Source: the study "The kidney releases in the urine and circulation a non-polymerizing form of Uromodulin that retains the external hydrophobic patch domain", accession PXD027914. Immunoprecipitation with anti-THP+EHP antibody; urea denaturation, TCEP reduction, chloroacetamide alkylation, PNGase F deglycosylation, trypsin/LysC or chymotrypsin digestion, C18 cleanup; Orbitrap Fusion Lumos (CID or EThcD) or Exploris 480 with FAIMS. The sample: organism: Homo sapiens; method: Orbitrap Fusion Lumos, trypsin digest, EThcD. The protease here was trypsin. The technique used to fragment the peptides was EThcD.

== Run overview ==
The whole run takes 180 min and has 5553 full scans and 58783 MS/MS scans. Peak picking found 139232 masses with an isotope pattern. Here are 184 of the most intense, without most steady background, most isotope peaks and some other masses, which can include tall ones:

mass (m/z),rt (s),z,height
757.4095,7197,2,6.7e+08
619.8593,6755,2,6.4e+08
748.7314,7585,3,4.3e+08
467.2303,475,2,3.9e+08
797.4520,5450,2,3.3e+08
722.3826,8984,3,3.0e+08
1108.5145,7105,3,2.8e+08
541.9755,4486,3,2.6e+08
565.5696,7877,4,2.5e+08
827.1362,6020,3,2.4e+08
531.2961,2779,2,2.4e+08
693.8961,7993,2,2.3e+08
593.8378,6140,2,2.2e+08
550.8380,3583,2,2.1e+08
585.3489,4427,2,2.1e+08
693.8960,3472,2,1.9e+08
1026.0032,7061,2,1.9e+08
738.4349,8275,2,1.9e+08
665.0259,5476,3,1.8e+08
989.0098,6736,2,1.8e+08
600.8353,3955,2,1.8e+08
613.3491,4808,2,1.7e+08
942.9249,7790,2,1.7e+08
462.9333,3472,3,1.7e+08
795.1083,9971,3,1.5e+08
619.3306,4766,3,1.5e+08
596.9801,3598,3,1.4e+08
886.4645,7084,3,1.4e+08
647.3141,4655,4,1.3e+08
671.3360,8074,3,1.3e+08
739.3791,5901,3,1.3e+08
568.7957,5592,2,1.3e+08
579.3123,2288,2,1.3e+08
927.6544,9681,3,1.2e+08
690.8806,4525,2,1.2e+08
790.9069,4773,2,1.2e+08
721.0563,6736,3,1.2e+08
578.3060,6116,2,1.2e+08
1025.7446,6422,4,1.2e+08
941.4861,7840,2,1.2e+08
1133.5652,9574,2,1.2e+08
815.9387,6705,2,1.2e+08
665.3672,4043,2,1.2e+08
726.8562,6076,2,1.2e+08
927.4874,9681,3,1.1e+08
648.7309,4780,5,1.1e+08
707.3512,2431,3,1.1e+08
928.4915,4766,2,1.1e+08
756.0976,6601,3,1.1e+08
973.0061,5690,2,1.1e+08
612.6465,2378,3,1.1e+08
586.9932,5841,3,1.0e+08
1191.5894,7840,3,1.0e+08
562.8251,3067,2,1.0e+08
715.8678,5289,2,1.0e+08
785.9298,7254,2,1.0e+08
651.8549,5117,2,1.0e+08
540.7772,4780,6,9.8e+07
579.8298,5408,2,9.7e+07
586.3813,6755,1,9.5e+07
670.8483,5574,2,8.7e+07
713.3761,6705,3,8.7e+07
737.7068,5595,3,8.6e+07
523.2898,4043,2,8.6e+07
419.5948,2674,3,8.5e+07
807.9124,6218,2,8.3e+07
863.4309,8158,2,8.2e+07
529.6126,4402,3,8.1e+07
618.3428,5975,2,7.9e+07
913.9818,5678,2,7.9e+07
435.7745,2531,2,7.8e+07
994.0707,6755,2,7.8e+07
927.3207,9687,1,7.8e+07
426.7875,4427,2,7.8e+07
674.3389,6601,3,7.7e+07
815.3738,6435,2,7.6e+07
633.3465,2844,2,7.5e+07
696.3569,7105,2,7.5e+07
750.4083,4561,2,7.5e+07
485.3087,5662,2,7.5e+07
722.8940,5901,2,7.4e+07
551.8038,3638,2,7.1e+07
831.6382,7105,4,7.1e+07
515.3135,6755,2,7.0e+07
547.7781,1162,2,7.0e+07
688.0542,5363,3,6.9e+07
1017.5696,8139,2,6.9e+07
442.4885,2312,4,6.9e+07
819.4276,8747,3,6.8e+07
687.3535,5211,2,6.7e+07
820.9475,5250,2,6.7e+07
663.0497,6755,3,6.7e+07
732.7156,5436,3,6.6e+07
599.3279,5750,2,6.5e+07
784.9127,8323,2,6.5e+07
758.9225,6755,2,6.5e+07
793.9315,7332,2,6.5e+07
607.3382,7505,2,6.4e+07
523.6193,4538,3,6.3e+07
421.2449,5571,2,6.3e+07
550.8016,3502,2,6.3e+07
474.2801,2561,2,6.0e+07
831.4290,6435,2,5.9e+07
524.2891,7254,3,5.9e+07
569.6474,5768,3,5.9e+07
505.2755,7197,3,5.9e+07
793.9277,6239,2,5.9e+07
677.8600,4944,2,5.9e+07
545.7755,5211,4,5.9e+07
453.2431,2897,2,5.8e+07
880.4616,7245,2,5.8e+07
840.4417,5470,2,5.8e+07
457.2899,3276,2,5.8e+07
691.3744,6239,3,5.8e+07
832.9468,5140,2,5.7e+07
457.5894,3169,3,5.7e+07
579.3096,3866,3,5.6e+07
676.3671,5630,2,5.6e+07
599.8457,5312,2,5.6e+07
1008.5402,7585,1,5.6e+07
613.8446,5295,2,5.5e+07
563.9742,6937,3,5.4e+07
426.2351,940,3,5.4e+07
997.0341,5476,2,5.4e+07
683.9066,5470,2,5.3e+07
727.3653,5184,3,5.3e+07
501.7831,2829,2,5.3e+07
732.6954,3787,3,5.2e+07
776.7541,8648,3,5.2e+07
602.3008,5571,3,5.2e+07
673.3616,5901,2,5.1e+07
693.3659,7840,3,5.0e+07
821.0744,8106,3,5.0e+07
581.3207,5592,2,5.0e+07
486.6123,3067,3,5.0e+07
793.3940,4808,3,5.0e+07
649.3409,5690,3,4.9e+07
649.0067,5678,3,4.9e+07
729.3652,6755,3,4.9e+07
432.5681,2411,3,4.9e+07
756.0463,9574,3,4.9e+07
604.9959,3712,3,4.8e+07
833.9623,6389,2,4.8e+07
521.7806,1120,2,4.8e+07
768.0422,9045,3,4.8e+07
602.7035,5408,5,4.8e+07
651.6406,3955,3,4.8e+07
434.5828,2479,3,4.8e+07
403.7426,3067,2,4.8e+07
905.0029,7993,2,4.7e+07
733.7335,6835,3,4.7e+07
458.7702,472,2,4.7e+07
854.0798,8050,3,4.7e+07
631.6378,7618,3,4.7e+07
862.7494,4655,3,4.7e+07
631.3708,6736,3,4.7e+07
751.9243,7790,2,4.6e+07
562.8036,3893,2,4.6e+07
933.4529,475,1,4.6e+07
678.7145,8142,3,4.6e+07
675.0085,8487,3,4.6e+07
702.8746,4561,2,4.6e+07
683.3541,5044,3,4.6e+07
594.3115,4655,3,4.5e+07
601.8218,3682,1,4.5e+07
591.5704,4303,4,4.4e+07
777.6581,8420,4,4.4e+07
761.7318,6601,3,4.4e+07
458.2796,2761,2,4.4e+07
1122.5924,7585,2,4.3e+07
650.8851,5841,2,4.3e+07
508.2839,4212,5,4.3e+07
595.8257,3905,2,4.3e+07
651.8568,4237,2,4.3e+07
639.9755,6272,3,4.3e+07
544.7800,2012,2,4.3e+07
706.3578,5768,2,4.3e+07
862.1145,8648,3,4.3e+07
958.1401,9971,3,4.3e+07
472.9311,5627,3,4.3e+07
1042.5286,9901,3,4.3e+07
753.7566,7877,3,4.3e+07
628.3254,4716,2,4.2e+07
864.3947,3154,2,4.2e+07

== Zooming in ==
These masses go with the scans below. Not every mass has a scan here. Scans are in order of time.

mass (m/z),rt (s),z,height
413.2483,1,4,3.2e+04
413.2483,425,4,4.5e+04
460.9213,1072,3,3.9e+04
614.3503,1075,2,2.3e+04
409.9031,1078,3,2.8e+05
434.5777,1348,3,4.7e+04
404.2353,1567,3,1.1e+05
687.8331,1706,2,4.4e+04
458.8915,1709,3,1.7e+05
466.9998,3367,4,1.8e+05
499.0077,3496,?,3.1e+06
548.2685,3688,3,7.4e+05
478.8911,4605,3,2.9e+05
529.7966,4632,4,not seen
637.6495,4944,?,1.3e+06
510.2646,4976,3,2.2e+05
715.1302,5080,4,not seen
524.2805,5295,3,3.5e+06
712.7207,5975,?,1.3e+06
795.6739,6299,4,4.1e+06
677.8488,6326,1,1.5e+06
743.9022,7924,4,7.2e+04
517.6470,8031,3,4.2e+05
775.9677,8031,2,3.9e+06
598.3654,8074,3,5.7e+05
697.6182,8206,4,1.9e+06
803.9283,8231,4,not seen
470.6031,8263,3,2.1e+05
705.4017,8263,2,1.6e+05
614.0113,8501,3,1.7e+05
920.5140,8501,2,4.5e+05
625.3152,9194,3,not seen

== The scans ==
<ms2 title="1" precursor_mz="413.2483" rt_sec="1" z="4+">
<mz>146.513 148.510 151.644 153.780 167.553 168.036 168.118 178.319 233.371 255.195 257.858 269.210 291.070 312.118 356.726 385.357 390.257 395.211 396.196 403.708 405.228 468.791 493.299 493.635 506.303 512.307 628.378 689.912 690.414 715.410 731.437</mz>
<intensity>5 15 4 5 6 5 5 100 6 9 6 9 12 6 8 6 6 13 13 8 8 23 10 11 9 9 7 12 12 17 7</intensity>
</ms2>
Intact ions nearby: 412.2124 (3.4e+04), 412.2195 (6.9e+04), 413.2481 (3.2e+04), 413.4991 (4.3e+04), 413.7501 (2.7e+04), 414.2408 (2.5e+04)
Call: TAAAKPASKPAAKPAAAK
Conf.: 70%
Not ruled out: anything else 30%
Fragment annotation: 405.23 [b9-17^2+]; 468.79 [z10^2+]; 493.30 [y16^3+]; 493.64 [y16^3+ 13C]; 506.30 [c11^2+]; 512.31 [z11^2+]; 628.38 [c7]; 689.91 [c15^2+]; 690.41 [c15^2+ 13C]; 715.41 [c8]; 731.44 [z16^2+]

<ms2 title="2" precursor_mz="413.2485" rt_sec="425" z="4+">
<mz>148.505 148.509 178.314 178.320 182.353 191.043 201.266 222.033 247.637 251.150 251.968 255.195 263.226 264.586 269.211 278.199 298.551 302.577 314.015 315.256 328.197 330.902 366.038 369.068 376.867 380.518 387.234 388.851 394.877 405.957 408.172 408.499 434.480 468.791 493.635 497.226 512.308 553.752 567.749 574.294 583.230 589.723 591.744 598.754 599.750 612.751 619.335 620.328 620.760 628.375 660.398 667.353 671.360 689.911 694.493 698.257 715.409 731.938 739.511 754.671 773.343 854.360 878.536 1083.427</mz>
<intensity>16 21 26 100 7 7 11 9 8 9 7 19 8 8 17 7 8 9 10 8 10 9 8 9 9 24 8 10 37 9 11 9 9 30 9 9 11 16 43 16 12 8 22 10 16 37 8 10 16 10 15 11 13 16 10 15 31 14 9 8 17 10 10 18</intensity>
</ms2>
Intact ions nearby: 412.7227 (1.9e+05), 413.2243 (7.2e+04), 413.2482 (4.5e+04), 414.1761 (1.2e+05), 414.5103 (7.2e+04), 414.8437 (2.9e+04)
Call: none found

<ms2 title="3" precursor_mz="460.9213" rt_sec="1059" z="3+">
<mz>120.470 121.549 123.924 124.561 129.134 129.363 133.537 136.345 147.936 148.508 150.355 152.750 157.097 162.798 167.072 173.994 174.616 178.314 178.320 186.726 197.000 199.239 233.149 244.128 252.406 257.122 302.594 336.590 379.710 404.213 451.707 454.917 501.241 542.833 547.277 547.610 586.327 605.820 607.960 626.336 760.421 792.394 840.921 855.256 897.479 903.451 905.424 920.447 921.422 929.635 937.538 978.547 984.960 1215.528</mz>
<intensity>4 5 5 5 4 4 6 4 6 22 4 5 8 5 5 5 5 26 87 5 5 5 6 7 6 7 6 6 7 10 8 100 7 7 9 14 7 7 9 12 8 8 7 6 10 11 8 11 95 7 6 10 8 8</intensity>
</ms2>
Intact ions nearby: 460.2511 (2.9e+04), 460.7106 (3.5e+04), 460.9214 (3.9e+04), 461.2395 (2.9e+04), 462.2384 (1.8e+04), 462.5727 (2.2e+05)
Call: EGISGVTVHEPKK
Conf.: 20%
Not ruled out: EGLSGVTVHEPKK 5%; anything else 75%
The sequence fits with Ile and with Leu.
Fragment annotation for the leading candidate: 244.13 [int SGV]; 404.21 [c4]; 454.92 [parent-18^3+]; 626.34 [c12^2+]; 760.42 [c8]; 897.48 [c9]; 937.54 [y8]; 978.55 [z9]

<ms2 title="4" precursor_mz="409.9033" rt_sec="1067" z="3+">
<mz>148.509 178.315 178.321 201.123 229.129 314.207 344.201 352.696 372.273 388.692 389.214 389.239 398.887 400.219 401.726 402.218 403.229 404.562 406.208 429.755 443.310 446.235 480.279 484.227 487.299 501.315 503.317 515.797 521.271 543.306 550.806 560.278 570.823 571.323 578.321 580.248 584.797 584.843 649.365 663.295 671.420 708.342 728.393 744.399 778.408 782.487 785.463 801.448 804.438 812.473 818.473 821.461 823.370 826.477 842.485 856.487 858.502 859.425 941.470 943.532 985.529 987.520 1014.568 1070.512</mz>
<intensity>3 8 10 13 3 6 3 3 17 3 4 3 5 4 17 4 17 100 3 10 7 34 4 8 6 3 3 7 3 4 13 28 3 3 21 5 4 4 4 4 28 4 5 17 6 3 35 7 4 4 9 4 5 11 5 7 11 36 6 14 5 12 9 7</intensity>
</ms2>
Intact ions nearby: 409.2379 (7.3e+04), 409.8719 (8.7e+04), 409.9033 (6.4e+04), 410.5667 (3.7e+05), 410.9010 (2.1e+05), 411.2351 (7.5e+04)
Call: AKGEDPLKELK
Conf.: 90%
Fragment annotation: 389.24 [y3]; 402.22 [c4-1]; 403.23 [c4]; 501.32 [z4]; 570.82 [z10^2+]; 571.32 [z10^2+ 13C]; 728.39 [c7]; 826.48 [z7]; 856.49 [c8]; 985.53 [c9]

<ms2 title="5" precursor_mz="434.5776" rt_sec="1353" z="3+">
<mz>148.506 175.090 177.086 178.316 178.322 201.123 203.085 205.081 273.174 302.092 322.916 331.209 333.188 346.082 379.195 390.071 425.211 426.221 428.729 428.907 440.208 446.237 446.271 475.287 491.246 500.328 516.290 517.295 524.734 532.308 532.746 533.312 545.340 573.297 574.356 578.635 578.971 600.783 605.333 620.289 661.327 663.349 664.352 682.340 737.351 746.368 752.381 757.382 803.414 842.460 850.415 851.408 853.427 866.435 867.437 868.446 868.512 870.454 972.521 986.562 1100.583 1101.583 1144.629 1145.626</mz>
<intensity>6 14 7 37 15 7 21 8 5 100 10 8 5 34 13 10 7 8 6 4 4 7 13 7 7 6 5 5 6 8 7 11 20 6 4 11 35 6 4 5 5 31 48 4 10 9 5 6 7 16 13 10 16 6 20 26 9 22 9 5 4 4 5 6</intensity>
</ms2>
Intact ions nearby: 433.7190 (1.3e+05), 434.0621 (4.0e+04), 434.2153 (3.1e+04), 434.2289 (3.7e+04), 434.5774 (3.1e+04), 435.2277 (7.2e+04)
Call: KGQDNTLVISAR
Conf.: 90%
Fragment annotation: 273.17 [y5^2+]; 331.21 [c3]; 333.19 [y3]; 379.20 [b7^2+]; 428.73 [b8^2+]; 446.24 [c4]; 446.27 [y4]; 545.34 [y5]; 661.33 [c6]; 757.38 [b7]; 972.52 [z9]; 986.56 [c9]; 1100.58 [z10]; 1101.58 [z10+1]; 1144.63 [c11]; 1145.63 [c11 13C]

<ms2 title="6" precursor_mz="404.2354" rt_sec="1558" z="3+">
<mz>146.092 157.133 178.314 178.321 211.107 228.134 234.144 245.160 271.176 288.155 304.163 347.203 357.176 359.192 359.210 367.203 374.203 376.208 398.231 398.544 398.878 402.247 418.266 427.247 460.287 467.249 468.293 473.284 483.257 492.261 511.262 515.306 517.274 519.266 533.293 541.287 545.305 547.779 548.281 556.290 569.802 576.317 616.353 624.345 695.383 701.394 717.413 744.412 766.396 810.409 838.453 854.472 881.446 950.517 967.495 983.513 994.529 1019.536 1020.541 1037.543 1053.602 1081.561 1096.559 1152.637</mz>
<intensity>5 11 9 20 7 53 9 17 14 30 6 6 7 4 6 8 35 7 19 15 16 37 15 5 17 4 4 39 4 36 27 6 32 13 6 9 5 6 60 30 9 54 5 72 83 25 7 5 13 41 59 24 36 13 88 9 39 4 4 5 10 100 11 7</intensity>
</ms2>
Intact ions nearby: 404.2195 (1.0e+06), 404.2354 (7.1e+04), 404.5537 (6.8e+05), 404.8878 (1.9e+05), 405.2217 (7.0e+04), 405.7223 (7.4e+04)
Call: LHVTQTAITAR
Conf.: 80%
Not ruled out: anything else 20%
Fragment annotation: 347.20 [y3]; 367.20 [b7-18^2+]; 376.21 [b7^2+]; 398.23 [parent-18^3+]; 460.29 [y4]; 468.29 [c4]; 515.31 [z5]; 616.35 [z6]; 744.41 [z7]; 1053.60 [c10]
Further peaks fit a co-eluting peptide: VQEHIADALSK (3+, m/z 404.22): 228.13 [b2]; 234.14 [y2]; 357.18 [b3]; 418.27 [y4]; 533.29 [y5]; 717.41 [y7]; 854.47 [y8]; 983.51 [y9]

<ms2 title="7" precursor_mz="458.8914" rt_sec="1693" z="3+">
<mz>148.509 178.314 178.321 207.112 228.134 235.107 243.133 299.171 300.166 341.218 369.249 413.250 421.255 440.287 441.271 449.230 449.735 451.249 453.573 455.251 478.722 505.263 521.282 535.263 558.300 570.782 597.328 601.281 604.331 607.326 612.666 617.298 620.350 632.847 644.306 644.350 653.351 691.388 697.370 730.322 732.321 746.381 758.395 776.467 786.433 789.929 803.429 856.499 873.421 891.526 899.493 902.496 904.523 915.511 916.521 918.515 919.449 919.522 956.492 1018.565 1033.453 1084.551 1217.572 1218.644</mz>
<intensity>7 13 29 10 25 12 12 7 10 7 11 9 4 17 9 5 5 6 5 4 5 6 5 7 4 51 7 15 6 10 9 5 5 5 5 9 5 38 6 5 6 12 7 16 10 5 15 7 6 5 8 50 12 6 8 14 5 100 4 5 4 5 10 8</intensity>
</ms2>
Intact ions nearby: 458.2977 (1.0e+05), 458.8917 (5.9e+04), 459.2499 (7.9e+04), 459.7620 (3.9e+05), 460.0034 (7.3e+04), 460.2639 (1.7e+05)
Call: AYAIAHNDC[Carbamidomethyl]LAR
Conf.: 99%
Fragment annotation: 207.11 [a2]; 235.11 [b2]; 478.72 [y8^2+]; 535.26 [y9^2+]; 570.78 [y10^2+]; 644.31 [z11^2+]; 644.35 [c6]; 732.32 [z6]; 758.40 [c7]; 873.42 [c8]; 1033.45 [c9]; 1217.57 [c11]
Further peaks fit a co-eluting peptide: VQAVQAFR (2+, m/z 459.76): 228.13 [b2]; 299.17 [b3]; 521.28 [y4]; 620.35 [y5]; 691.39 [y6]

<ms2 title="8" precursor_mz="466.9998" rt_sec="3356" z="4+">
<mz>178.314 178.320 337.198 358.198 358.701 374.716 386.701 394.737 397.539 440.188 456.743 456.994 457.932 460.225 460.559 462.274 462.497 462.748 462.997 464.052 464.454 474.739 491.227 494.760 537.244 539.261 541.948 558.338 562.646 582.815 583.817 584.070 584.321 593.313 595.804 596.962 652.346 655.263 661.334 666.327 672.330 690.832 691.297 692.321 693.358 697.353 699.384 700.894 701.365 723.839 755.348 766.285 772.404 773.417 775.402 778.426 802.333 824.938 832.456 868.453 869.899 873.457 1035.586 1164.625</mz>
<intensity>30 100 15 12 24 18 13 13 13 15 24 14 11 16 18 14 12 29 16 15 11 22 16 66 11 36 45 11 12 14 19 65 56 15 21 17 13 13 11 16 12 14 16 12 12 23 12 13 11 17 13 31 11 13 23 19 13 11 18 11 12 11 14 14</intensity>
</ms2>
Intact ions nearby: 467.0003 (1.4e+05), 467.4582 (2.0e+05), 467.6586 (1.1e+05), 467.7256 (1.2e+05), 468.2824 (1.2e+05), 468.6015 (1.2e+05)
Call: YRLEILETEDNRVSK
Conf.: 99%
Fragment annotation: 337.20 [c2]; 394.74 [b6^2+]; 397.54 [y10^3+]; 462.50 [parent-18^4+]; 462.75 [parent-17^4+]; 463.00 [parent-17^4+ 13C]; 474.74 [y8^2+]; 539.26 [y9^2+]; 582.82 [c9^2+]; 595.80 [y10^2+]; 652.35 [y11^2+]; 697.35 [c11^2+]; 773.42 [y13^2+]; 775.40 [c12^2+]; 824.94 [c13^2+]; 868.45 [c14^2+]; 1035.59 [c8]; 1164.63 [c9]

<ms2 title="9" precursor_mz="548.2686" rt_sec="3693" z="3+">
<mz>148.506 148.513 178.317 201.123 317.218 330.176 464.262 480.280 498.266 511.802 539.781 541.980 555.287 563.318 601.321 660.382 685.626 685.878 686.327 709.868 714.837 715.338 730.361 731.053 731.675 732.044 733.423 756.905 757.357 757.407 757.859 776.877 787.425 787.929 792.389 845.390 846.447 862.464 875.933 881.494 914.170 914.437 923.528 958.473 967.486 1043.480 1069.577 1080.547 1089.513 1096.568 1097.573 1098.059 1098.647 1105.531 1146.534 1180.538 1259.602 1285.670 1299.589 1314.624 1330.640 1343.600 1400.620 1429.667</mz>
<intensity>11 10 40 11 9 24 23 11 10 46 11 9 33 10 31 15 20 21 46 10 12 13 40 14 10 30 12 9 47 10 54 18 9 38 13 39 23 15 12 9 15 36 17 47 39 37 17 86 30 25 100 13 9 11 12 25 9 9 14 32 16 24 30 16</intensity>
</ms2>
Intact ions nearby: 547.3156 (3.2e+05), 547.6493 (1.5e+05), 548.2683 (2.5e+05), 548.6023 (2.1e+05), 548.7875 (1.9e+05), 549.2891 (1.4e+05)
Call: TPNAPGMLDEHYGLK
Conf.: 99%
Fragment annotation: 317.22 [y3]; 330.18 [c3]; 464.26 [z4]; 480.28 [y4]; 498.27 [c5]; 555.29 [c6]; 601.32 [z5]; 686.33 [c7]; 714.84 [z13^2+]; 715.34 [z13^2+ 13C]; 730.36 [z6]; 757.36 [c14^2+]; 757.86 [c14^2+ 13C]; 845.39 [z7]; 914.44 [c9]; 958.47 [z8]; 1043.48 [c10]; 1089.51 [z9]; 1105.53 [y9]; 1146.53 [z10]; 1180.54 [c11]; 1259.60 [y11]; 1314.62 [z12]; 1330.64 [y12]; 1343.60 [c12]; 1400.62 [c13]; 1429.67 [z13+1]

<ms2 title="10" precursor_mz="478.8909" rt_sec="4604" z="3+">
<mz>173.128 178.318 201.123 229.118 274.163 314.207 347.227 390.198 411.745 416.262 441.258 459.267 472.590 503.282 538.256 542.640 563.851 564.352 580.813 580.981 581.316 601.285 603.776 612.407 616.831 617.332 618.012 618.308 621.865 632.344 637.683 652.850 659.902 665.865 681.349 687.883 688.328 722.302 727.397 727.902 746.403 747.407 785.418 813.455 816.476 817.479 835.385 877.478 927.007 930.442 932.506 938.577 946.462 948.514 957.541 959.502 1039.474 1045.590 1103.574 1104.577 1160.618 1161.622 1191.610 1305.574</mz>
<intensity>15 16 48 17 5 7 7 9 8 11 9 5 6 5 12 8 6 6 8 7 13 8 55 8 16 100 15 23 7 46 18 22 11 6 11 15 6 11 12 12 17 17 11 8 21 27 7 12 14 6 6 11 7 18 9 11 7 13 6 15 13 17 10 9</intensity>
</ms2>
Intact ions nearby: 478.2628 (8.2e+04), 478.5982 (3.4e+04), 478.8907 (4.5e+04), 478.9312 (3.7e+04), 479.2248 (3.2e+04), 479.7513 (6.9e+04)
Call: DLMESELFGHEK
Conf.: 99%
Fragment annotation: 201.12 [a2]; 229.12 [b2]; 538.26 [y9^2+]; 601.29 [z5]; 603.78 [y10^2+]; 722.30 [c6]; 835.39 [c7]; 930.44 [z8]; 946.46 [y8]; 1039.47 [c9]; 1305.57 [c11]

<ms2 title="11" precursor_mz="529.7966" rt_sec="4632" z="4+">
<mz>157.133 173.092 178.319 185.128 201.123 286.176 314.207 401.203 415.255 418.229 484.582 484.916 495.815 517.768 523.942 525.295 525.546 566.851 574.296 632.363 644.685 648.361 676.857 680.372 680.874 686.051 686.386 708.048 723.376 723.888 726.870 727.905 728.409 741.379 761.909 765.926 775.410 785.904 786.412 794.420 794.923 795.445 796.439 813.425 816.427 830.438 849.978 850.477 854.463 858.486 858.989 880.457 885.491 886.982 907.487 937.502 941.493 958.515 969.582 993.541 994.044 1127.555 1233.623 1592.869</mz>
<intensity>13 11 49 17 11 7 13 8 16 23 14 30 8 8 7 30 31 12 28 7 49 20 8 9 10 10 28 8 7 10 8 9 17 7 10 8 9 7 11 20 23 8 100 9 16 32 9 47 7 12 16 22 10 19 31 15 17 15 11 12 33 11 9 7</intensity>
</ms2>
Call: ALSEEPPLSDAKPGLHLTIK
Conf.: 50%
Not ruled out: ALSEEPPLSDAKPGLHLTLK 50%
The sequence fits with Ile and with Leu.
Fragment annotation for the leading candidate: 157.13 [a2]; 185.13 [b2]; 401.20 [b4]; 418.23 [c4]; 495.82 [z9^2+]; 525.30 [parent-18^4+]; 525.55 [parent-18^4+ 13C]; 632.36 [z12^2+]; 644.69 [y18^3+]; 676.86 [c13^2+]; 741.38 [c7]; 761.91 [c15^2+]; 830.44 [c16^2+]; 849.98 [y16-17^2+]; 850.48 [z16^2+]; 854.46 [c8]; 858.49 [y16^2+]; 858.99 [y16^2+ 13C]; 886.98 [c17^2+]; 937.50 [c18^2+]; 941.49 [c9]; 958.52 [z18^2+]; 994.04 [c19^2+]; 1127.56 [c11]

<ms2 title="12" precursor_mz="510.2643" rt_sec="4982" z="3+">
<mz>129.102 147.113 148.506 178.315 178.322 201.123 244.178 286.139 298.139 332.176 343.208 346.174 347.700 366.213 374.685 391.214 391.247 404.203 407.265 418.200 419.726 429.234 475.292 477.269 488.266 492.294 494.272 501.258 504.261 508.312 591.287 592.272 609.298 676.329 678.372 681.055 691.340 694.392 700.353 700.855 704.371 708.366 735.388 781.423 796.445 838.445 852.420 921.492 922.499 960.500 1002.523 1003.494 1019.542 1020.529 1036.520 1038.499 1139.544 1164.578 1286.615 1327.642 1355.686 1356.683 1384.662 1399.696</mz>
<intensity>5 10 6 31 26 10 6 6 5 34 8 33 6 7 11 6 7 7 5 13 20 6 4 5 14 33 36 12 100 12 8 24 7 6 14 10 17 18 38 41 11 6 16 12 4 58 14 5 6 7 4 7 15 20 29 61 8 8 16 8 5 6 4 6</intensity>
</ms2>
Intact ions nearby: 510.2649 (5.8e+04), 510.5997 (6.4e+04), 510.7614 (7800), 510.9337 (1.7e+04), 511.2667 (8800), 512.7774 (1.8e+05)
Call: KGYQDVGSWTFLK
Conf.: 99%
Fragment annotation: 129.10 [y1-18]; 147.11 [y1]; 244.18 [z2]; 346.17 [b6^2+]; 347.70 [y5^2+]; 366.21 [c3]; 374.69 [b7^2+]; 391.21 [y6^2+]; 391.25 [z3]; 407.27 [y3]; 418.20 [b8^2+]; 419.73 [y7^2+]; 492.29 [z4]; 494.27 [c4]; 504.26 [parent-18^3+]; 508.31 [y4]; 592.27 [b5]; 609.30 [c5]; 678.37 [z5]; 691.34 [b6]; 694.39 [y5]; 700.35 [c12^2+]; 700.86 [c12^2+ 13C]; 708.37 [c6]; 781.42 [y6]; 838.45 [y7]; 852.42 [c8]; 921.49 [z8]; 922.50 [z8+1]; 1036.52 [z9]; 1038.50 [c9]; 1139.54 [c10]; 1164.58 [z10]; 1286.62 [c11]; 1327.64 [z11]; 1384.66 [z12]; 1399.70 [c12]

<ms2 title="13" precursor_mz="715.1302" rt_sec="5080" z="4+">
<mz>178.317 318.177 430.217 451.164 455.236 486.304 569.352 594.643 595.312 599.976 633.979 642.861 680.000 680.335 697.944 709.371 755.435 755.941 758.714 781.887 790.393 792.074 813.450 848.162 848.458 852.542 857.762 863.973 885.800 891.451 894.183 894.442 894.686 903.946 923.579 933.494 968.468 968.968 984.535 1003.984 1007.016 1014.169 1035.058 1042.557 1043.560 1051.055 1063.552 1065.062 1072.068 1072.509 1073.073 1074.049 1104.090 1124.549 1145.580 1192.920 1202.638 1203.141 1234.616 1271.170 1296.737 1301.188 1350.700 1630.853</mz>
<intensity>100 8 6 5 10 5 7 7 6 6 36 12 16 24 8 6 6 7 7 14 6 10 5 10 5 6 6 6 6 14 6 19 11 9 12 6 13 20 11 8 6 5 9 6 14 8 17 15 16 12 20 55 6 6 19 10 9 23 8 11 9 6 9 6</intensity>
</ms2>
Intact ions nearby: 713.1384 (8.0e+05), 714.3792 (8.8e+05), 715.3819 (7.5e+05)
Call: VSNHTPHTLETDGRFPEAAVLVPITR
Conf.: 99%
Fragment annotation: 318.18 [c3]; 455.24 [c4]; 486.30 [y4]; 569.35 [z5]; 755.44 [z14^2+]; 755.94 [z14^2+ 13C]; 781.89 [c14^2+]; 790.39 [c7]; 852.54 [z8]; 885.80 [z24^3+]; 903.95 [c16^2+]; 923.58 [z9]; 968.47 [c17^2+]; 968.97 [c17^2+ 13C]; 984.54 [z18^2+]; 1003.98 [c18^2+]; 1035.06 [z19^2+]; 1145.58 [c21^2+]; 1202.64 [z22^2+]; 1203.14 [z22^2+ 13C]; 1234.62 [c11]; 1271.17 [z23^2+]; 1296.74 [z12]; 1350.70 [c25^2+]

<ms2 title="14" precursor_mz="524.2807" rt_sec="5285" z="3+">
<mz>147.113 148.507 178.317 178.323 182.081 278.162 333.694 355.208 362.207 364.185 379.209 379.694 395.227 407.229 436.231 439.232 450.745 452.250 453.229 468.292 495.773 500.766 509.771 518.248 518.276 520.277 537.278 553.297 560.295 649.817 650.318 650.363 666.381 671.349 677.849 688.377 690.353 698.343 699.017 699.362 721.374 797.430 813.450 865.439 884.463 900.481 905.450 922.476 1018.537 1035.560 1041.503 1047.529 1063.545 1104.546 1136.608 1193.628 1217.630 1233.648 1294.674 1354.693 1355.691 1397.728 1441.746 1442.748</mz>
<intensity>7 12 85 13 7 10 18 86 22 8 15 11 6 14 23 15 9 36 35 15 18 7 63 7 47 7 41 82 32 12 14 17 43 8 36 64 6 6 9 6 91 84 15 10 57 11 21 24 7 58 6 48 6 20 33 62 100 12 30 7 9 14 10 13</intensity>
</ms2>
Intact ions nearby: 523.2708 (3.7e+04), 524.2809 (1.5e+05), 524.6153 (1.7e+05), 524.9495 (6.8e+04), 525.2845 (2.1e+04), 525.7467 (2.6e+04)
Call: ISHLGYSFITGTFK
Conf.: 99%
Fragment annotation: 147.11 [y1]; 278.16 [z2]; 333.69 [y6^2+]; 355.21 [c3]; 362.21 [int FIT]; 379.21 [z3]; 379.69 [b7^2+]; 395.23 [y3]; 407.23 [y7^2+]; 436.23 [z4]; 450.75 [y8^2+]; 452.25 [y4]; 453.23 [b8^2+]; 468.29 [c4]; 500.77 [b9-18^2+]; 509.77 [b9^2+]; 537.28 [z5]; 553.30 [y5]; 560.30 [b10^2+]; 650.36 [z6]; 666.38 [y6]; 671.35 [b6]; 677.85 [z12^2+]; 688.38 [c6]; 721.37 [c13^2+]; 797.43 [z7]; 813.45 [y7]; 884.46 [z8]; 900.48 [y8]; 905.45 [b8]; 922.48 [c8]; 1018.54 [b9]; 1035.56 [c9]; 1047.53 [z9]; 1063.55 [y9]; 1104.55 [z10]; 1136.61 [c10]; 1193.63 [c11]; 1217.63 [z11]; 1233.65 [y11]; 1294.67 [c12]; 1354.69 [z12]; 1355.69 [z12+1]; 1441.75 [c13]; 1442.75 [c13 13C]

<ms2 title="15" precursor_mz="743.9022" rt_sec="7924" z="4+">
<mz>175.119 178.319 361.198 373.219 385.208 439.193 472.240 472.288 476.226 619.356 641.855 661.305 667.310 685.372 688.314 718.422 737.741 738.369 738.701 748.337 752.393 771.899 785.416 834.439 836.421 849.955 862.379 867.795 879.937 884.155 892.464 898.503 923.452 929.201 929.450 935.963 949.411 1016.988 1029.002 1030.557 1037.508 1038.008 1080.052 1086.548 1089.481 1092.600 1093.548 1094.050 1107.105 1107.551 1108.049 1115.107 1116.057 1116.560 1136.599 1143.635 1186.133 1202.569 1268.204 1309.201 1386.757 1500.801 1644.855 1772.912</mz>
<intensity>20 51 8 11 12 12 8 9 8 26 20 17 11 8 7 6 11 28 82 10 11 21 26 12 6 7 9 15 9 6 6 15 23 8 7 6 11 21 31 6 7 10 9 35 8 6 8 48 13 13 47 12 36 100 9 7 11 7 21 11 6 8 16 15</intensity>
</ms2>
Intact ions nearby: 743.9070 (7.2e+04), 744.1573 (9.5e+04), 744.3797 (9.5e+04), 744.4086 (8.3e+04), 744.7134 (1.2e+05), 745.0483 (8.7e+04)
Call: SYGNRPVTALLSNLKPDAEDIVFVTPR
Conf.: 90%
Fragment annotation: 175.12 [y1]; 373.22 [y3]; 439.19 [c4]; 472.29 [y4]; 619.36 [y5]; 718.42 [y6]; 752.39 [b21^3+]; 785.42 [b22^3+]; 834.44 [b23^3+]; 892.46 [c8]; 929.45 [b9-17]; 1080.05 [c20^2+]; 1136.60 [c21^2+]; 1186.13 [c22^2+]; 1268.20 [z23^2+]; 1309.20 [c24^2+]
Further peaks fit a co-eluting peptide: VVLDPQFVDIGVSNSGQDWR (3+, m/z 744.38): 361.20 [y2]; 476.23 [y3]; 661.31 [y5]; 748.34 [y6]; 862.38 [y7]; 898.50 [b8]; 949.41 [y8]

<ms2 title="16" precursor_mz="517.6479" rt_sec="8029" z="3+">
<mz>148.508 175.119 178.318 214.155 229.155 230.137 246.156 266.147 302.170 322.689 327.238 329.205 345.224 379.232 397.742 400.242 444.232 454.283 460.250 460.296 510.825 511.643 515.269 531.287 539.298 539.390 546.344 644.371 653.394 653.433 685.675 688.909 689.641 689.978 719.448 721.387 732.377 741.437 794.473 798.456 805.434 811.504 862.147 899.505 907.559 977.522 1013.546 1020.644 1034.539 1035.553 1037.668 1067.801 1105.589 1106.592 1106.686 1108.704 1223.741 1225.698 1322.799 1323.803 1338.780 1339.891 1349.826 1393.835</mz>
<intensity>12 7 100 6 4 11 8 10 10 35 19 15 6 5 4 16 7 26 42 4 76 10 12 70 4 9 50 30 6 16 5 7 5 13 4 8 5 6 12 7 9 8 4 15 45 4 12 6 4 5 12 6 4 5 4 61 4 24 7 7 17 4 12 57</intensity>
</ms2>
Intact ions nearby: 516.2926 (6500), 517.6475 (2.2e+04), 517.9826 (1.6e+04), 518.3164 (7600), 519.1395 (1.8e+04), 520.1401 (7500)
Call: VPLLVNTGLLADVAR
Conf.: 99%
Fragment annotation: 175.12 [y1]; 214.16 [c2]; 230.14 [z2]; 246.16 [y2]; 266.15 [y5^2+]; 322.69 [y6^2+]; 327.24 [c3]; 329.21 [z3]; 345.22 [y3]; 379.23 [y7^2+]; 444.23 [z4]; 460.25 [y4]; 511.64 [parent-18^3+]; 515.27 [z5]; 531.29 [y5]; 539.39 [c5]; 644.37 [y6]; 653.43 [c6]; 719.45 [b7-18]; 741.44 [z7]; 794.47 [b8]; 798.46 [z8]; 811.50 [c8]; 899.51 [z9]; 907.56 [b9]; 1013.55 [z10]; 1020.64 [b10]; 1037.67 [c10]; 1108.70 [c11]; 1223.74 [c12]; 1225.70 [z12]; 1322.80 [c13]; 1323.80 [c13 13C]; 1338.78 [z13]; 1393.84 [c14]

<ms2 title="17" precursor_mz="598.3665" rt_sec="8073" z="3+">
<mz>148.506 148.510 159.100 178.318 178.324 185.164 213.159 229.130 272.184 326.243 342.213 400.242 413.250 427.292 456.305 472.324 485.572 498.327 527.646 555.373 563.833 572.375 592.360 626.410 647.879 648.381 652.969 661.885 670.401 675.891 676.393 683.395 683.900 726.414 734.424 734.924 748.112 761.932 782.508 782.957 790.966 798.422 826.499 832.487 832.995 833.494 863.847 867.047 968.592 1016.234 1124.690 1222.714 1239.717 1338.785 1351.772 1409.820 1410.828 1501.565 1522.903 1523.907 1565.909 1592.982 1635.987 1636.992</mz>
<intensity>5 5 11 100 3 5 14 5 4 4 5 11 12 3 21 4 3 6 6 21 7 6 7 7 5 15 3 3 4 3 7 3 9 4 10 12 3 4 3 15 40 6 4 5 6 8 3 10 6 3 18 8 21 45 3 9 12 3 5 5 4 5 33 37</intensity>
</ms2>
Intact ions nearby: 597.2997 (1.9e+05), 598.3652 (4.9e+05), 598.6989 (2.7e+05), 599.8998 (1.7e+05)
Call: LVLTAGLPWRDVALLR
Conf.: 99%
Fragment annotation: 159.10 [z1]; 185.16 [a2]; 213.16 [b2]; 272.18 [z2]; 326.24 [b3]; 413.25 [y7-17^2+]; 427.29 [b4]; 456.31 [z4]; 472.32 [y4]; 498.33 [b5]; 527.65 [y14^3+]; 555.37 [z5]; 572.38 [c6]; 592.36 [parent-18^3+]; 648.38 [y11^2+]; 670.40 [z6]; 675.89 [z12^2+]; 683.90 [y12^2+]; 726.41 [z13^2+]; 734.42 [y13^2+]; 734.92 [y13^2+ 13C]; 782.51 [c8]; 782.96 [z14^2+]; 790.97 [y14^2+]; 826.50 [z7]; 832.49 [z15^2+]; 833.00 [z15^2+ 13C]; 833.49 [z15^2+ 13C2]; 968.59 [c9]; 1124.69 [c10]; 1239.72 [c11]; 1338.79 [c12]; 1409.82 [c13]; 1410.83 [c13 13C]; 1522.90 [c14]; 1523.91 [c14 13C]; 1565.91 [z14+1]; 1635.99 [c15]; 1636.99 [c15 13C]

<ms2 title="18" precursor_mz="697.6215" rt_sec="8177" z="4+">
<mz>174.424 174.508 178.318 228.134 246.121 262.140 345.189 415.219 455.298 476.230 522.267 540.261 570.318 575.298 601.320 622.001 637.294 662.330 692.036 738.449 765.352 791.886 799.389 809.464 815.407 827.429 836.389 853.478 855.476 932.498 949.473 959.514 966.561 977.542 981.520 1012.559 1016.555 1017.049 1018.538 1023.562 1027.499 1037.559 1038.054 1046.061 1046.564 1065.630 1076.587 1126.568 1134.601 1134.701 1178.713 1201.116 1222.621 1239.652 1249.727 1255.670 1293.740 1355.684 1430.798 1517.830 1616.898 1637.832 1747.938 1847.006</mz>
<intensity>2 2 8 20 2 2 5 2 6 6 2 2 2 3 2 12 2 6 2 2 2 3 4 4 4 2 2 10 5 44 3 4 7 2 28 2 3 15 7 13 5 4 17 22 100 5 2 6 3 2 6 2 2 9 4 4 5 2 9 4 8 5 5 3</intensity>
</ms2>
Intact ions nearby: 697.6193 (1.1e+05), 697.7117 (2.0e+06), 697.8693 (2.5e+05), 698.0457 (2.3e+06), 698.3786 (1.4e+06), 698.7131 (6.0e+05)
Call: FDNKDQALFPNQFVNVHLLADTLK
Conf.: 90%
Fragment annotation: 522.27 [c4]; 540.26 [b9^2+]; 570.32 [y15^3+]; 637.29 [c5]; 765.35 [c6]; 791.89 [c13^2+]; 836.39 [c7]; 949.47 [c8]; 1012.56 [z18^2+]; 1076.59 [z19^2+]; 1222.62 [c21^2+]

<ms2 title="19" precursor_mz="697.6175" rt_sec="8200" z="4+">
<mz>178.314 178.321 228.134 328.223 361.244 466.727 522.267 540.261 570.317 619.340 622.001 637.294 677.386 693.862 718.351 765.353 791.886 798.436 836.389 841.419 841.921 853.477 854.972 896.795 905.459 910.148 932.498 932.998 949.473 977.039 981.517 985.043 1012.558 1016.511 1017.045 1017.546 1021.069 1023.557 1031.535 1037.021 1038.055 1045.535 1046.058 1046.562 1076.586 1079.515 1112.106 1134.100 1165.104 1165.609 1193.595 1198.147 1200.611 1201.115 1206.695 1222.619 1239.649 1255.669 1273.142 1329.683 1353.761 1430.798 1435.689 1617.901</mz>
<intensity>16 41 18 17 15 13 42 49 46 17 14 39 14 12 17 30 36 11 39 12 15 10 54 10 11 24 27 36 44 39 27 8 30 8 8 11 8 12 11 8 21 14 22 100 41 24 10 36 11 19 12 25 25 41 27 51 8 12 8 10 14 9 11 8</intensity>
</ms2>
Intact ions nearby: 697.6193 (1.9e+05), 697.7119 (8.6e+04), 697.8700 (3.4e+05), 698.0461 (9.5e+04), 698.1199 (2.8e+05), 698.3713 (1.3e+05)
The same precursor as scan 18 and at about the same time. Shared peaks include scan 18's c6, c7, c8, c13^2+, c21^2+, y15^3+, z18^2+ and z19^2+.
Call: FDNKDQALFPNQFVNVHLLADTLK
Conf.: 99%
Fragment annotation: 361.24 [y3]; 466.73 [b8^2+]; 522.27 [c4]; 540.26 [b9^2+]; 570.32 [y15^3+]; 619.34 [y16^3+]; 637.29 [c5]; 677.39 [z12^2+]; 718.35 [c12^2+]; 765.35 [c6]; 791.89 [c13^2+]; 798.44 [z14^2+]; 836.39 [c7]; 841.42 [c14^2+]; 841.92 [c14^2+ 13C]; 854.97 [y15^2+]; 949.47 [c8]; 977.04 [z17^2+]; 985.04 [y17^2+]; 1012.56 [z18^2+]; 1016.51 [c17^2+]; 1076.59 [z19^2+]; 1079.52 [b9]; 1134.10 [z20^2+]; 1165.10 [c20^2+]; 1165.61 [c20^2+ 13C]; 1193.60 [c10]; 1198.15 [z21^2+]; 1206.70 [z11]; 1222.62 [c21^2+]; 1273.14 [c22^2+]; 1329.68 [c23^2+]; 1353.76 [z12]; 1435.69 [c12]

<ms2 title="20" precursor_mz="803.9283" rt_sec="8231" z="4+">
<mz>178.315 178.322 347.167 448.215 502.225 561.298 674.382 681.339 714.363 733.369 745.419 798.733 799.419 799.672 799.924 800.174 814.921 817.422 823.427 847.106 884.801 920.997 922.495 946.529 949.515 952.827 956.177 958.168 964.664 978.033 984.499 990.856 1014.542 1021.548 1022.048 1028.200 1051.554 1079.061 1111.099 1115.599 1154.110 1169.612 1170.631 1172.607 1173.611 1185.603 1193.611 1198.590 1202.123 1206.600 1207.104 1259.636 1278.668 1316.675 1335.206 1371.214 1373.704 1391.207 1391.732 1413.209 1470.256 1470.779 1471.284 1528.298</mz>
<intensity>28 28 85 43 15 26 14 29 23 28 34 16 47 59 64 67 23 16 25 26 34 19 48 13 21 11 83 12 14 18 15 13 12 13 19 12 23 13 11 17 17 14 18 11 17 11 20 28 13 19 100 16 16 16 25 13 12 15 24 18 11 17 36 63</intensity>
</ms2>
Call: DLLNLPEGDKGFGVIKPSGSDQTVALLTGDR
Conf.: 99%
Fragment annotation: 347.17 [y3]; 448.22 [y4]; 561.30 [y5]; 674.38 [y6]; 745.42 [y7]; 799.42 [parent-18^4+]; 799.67 [parent-17^4+]; 799.92 [parent-17^4+ 13C]; 800.17 [parent-17^4+ 13C2]; 814.92 [z16^2+]; 823.43 [b24^3+]; 847.11 [b25^3+]; 884.80 [b26^3+]; 921.00 [z18^2+]; 922.50 [b27^3+]; 949.52 [c18^2+]; 956.18 [b28^3+]; 978.03 [c19^2+]; 984.50 [c9]; 1021.55 [c20^2+]; 1022.05 [y20-18^2+]; 1051.55 [z21^2+]; 1079.06 [c21^2+]; 1115.60 [z22^2+]; 1169.61 [c11]; 1172.61 [z11]; 1173.61 [z11+1]; 1193.61 [c23^2+]; 1259.64 [z12]; 1278.67 [c25^2+]; 1316.68 [c12]; 1335.21 [c26^2+]; 1371.21 [z27^2+]; 1373.70 [c13]; 1470.78 [c29^2+]; 1471.28 [c29^2+ 13C]; 1528.30 [c30^2+]

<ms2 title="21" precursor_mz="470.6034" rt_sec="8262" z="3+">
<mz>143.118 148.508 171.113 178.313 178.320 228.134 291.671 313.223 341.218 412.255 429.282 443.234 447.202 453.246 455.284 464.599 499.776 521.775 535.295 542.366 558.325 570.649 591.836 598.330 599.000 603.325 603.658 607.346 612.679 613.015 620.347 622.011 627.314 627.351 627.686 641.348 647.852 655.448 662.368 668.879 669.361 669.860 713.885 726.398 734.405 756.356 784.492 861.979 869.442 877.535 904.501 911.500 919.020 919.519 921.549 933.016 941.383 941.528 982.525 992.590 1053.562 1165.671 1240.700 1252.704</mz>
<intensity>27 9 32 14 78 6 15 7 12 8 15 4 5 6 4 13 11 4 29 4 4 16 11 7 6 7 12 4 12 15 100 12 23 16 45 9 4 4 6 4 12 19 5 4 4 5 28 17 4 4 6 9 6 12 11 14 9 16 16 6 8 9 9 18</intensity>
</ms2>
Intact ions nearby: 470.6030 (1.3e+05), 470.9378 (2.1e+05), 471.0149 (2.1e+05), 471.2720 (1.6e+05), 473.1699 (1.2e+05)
Call: GLGLALLEHLMSR
Conf.: 99%
Fragment annotation: 143.12 [a2]; 171.11 [b2]; 228.13 [b3]; 313.22 [a4]; 341.22 [b4]; 412.26 [b5]; 429.28 [c5]; 443.23 [y7^2+]; 464.60 [parent-18^3+]; 499.78 [y8^2+]; 535.30 [y9^2+]; 542.37 [c6]; 591.84 [y10^2+]; 620.35 [y11^2+]; 627.31 [z5]; 655.45 [c7]; 668.88 [z12^2+]; 756.36 [z6]; 784.49 [c8]; 869.44 [z7]; 921.55 [c9]; 982.53 [z8]; 1053.56 [z9]; 1165.67 [c11]; 1252.70 [c12]

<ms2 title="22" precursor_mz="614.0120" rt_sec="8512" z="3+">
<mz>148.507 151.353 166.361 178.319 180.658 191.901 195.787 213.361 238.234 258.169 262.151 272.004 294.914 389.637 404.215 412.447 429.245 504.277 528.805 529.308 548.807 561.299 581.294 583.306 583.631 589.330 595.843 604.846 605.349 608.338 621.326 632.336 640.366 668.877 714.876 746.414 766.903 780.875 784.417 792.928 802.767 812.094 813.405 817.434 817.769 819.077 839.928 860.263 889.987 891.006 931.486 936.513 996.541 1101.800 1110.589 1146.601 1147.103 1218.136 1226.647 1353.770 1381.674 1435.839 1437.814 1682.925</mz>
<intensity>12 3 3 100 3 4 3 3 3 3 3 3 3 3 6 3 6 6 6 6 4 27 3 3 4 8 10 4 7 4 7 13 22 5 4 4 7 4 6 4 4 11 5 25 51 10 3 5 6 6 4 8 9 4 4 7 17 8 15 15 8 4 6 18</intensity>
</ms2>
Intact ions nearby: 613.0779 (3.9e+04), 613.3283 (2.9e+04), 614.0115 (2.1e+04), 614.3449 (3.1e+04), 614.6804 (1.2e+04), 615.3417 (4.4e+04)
Call: TVADNVALPLTLAGELSR
Conf.: 90%
Fragment annotation: 262.15 [y2]; 404.22 [c4]; 504.28 [y4]; 528.81 [y10^2+]; 529.31 [y10^2+ 13C]; 561.30 [y5]; 608.34 [parent-17^3+]; 632.34 [y6]; 784.42 [b8]; 1353.77 [c14]; 1437.81 [z14]; 1682.93 [c17]

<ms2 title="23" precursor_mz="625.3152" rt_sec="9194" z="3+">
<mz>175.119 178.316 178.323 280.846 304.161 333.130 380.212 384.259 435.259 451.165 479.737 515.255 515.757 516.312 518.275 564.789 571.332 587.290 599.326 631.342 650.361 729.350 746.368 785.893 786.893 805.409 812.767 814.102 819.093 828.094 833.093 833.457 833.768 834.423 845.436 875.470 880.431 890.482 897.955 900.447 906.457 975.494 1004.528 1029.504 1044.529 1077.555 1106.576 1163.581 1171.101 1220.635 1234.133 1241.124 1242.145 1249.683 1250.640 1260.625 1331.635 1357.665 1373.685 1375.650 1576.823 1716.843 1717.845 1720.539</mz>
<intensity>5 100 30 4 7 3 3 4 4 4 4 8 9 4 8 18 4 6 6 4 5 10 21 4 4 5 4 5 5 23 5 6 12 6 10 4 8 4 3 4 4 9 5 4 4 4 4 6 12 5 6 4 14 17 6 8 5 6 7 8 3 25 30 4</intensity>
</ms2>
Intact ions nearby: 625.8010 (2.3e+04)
Call: VQLC[Carbamidomethyl]SIEQAVDDVLER
Conf.: 99%
Fragment annotation: 175.12 [y1]; 304.16 [y2]; 516.31 [y4]; 518.28 [c4]; 587.29 [y10^2+]; 631.34 [y5]; 746.37 [y6]; 845.44 [y7]; 900.45 [z8]; 975.49 [c8]; 1029.50 [b9]; 1044.53 [y9]; 1260.63 [c11]; 1357.67 [z12]; 1373.69 [y12]; 1375.65 [c12]; 1716.84 [c15]; 1717.85 [c15 13C]

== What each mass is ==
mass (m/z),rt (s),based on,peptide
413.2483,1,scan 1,TAAAKPASKPAAKPAAAK (uncertain)
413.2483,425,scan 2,unassigned
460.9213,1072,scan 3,EGISGVTVHEPKK (only a guess)
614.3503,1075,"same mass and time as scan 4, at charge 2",AKGEDPLKELK
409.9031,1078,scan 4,AKGEDPLKELK
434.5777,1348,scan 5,KGQDNTLVISAR
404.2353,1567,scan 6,LHVTQTAITAR (uncertain)
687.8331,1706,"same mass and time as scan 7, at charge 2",AYAIAHNDC[Carbamidomethyl]LAR
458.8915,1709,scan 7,AYAIAHNDC[Carbamidomethyl]LAR
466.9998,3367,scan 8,YRLEILETEDNRVSK
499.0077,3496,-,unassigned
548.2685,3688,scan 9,TPNAPGMLDEHYGLK
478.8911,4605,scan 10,DLMESELFGHEK
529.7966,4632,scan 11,ALSEEPPLSDAKPGLHLTIK (I or L uncertain)
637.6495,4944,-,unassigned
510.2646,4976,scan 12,KGYQDVGSWTFLK
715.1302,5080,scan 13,VSNHTPHTLETDGRFPEAAVLVPITR
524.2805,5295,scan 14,ISHLGYSFITGTFK
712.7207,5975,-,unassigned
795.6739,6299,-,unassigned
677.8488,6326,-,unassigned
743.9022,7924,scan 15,SYGNRPVTALLSNLKPDAEDIVFVTPR
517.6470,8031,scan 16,VPLLVNTGLLADVAR
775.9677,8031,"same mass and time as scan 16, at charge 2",VPLLVNTGLLADVAR
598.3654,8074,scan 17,LVLTAGLPWRDVALLR
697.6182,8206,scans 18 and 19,FDNKDQALFPNQFVNVHLLADTLK
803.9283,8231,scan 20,DLLNLPEGDKGFGVIKPSGSDQTVALLTGDR
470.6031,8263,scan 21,GLGLALLEHLMSR
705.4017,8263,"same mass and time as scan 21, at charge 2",GLGLALLEHLMSR
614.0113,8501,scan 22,TVADNVALPLTLAGELSR
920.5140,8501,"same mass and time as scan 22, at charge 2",TVADNVALPLTLAGELSR
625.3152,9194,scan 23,VQLC[Carbamidomethyl]SIEQAVDDVLER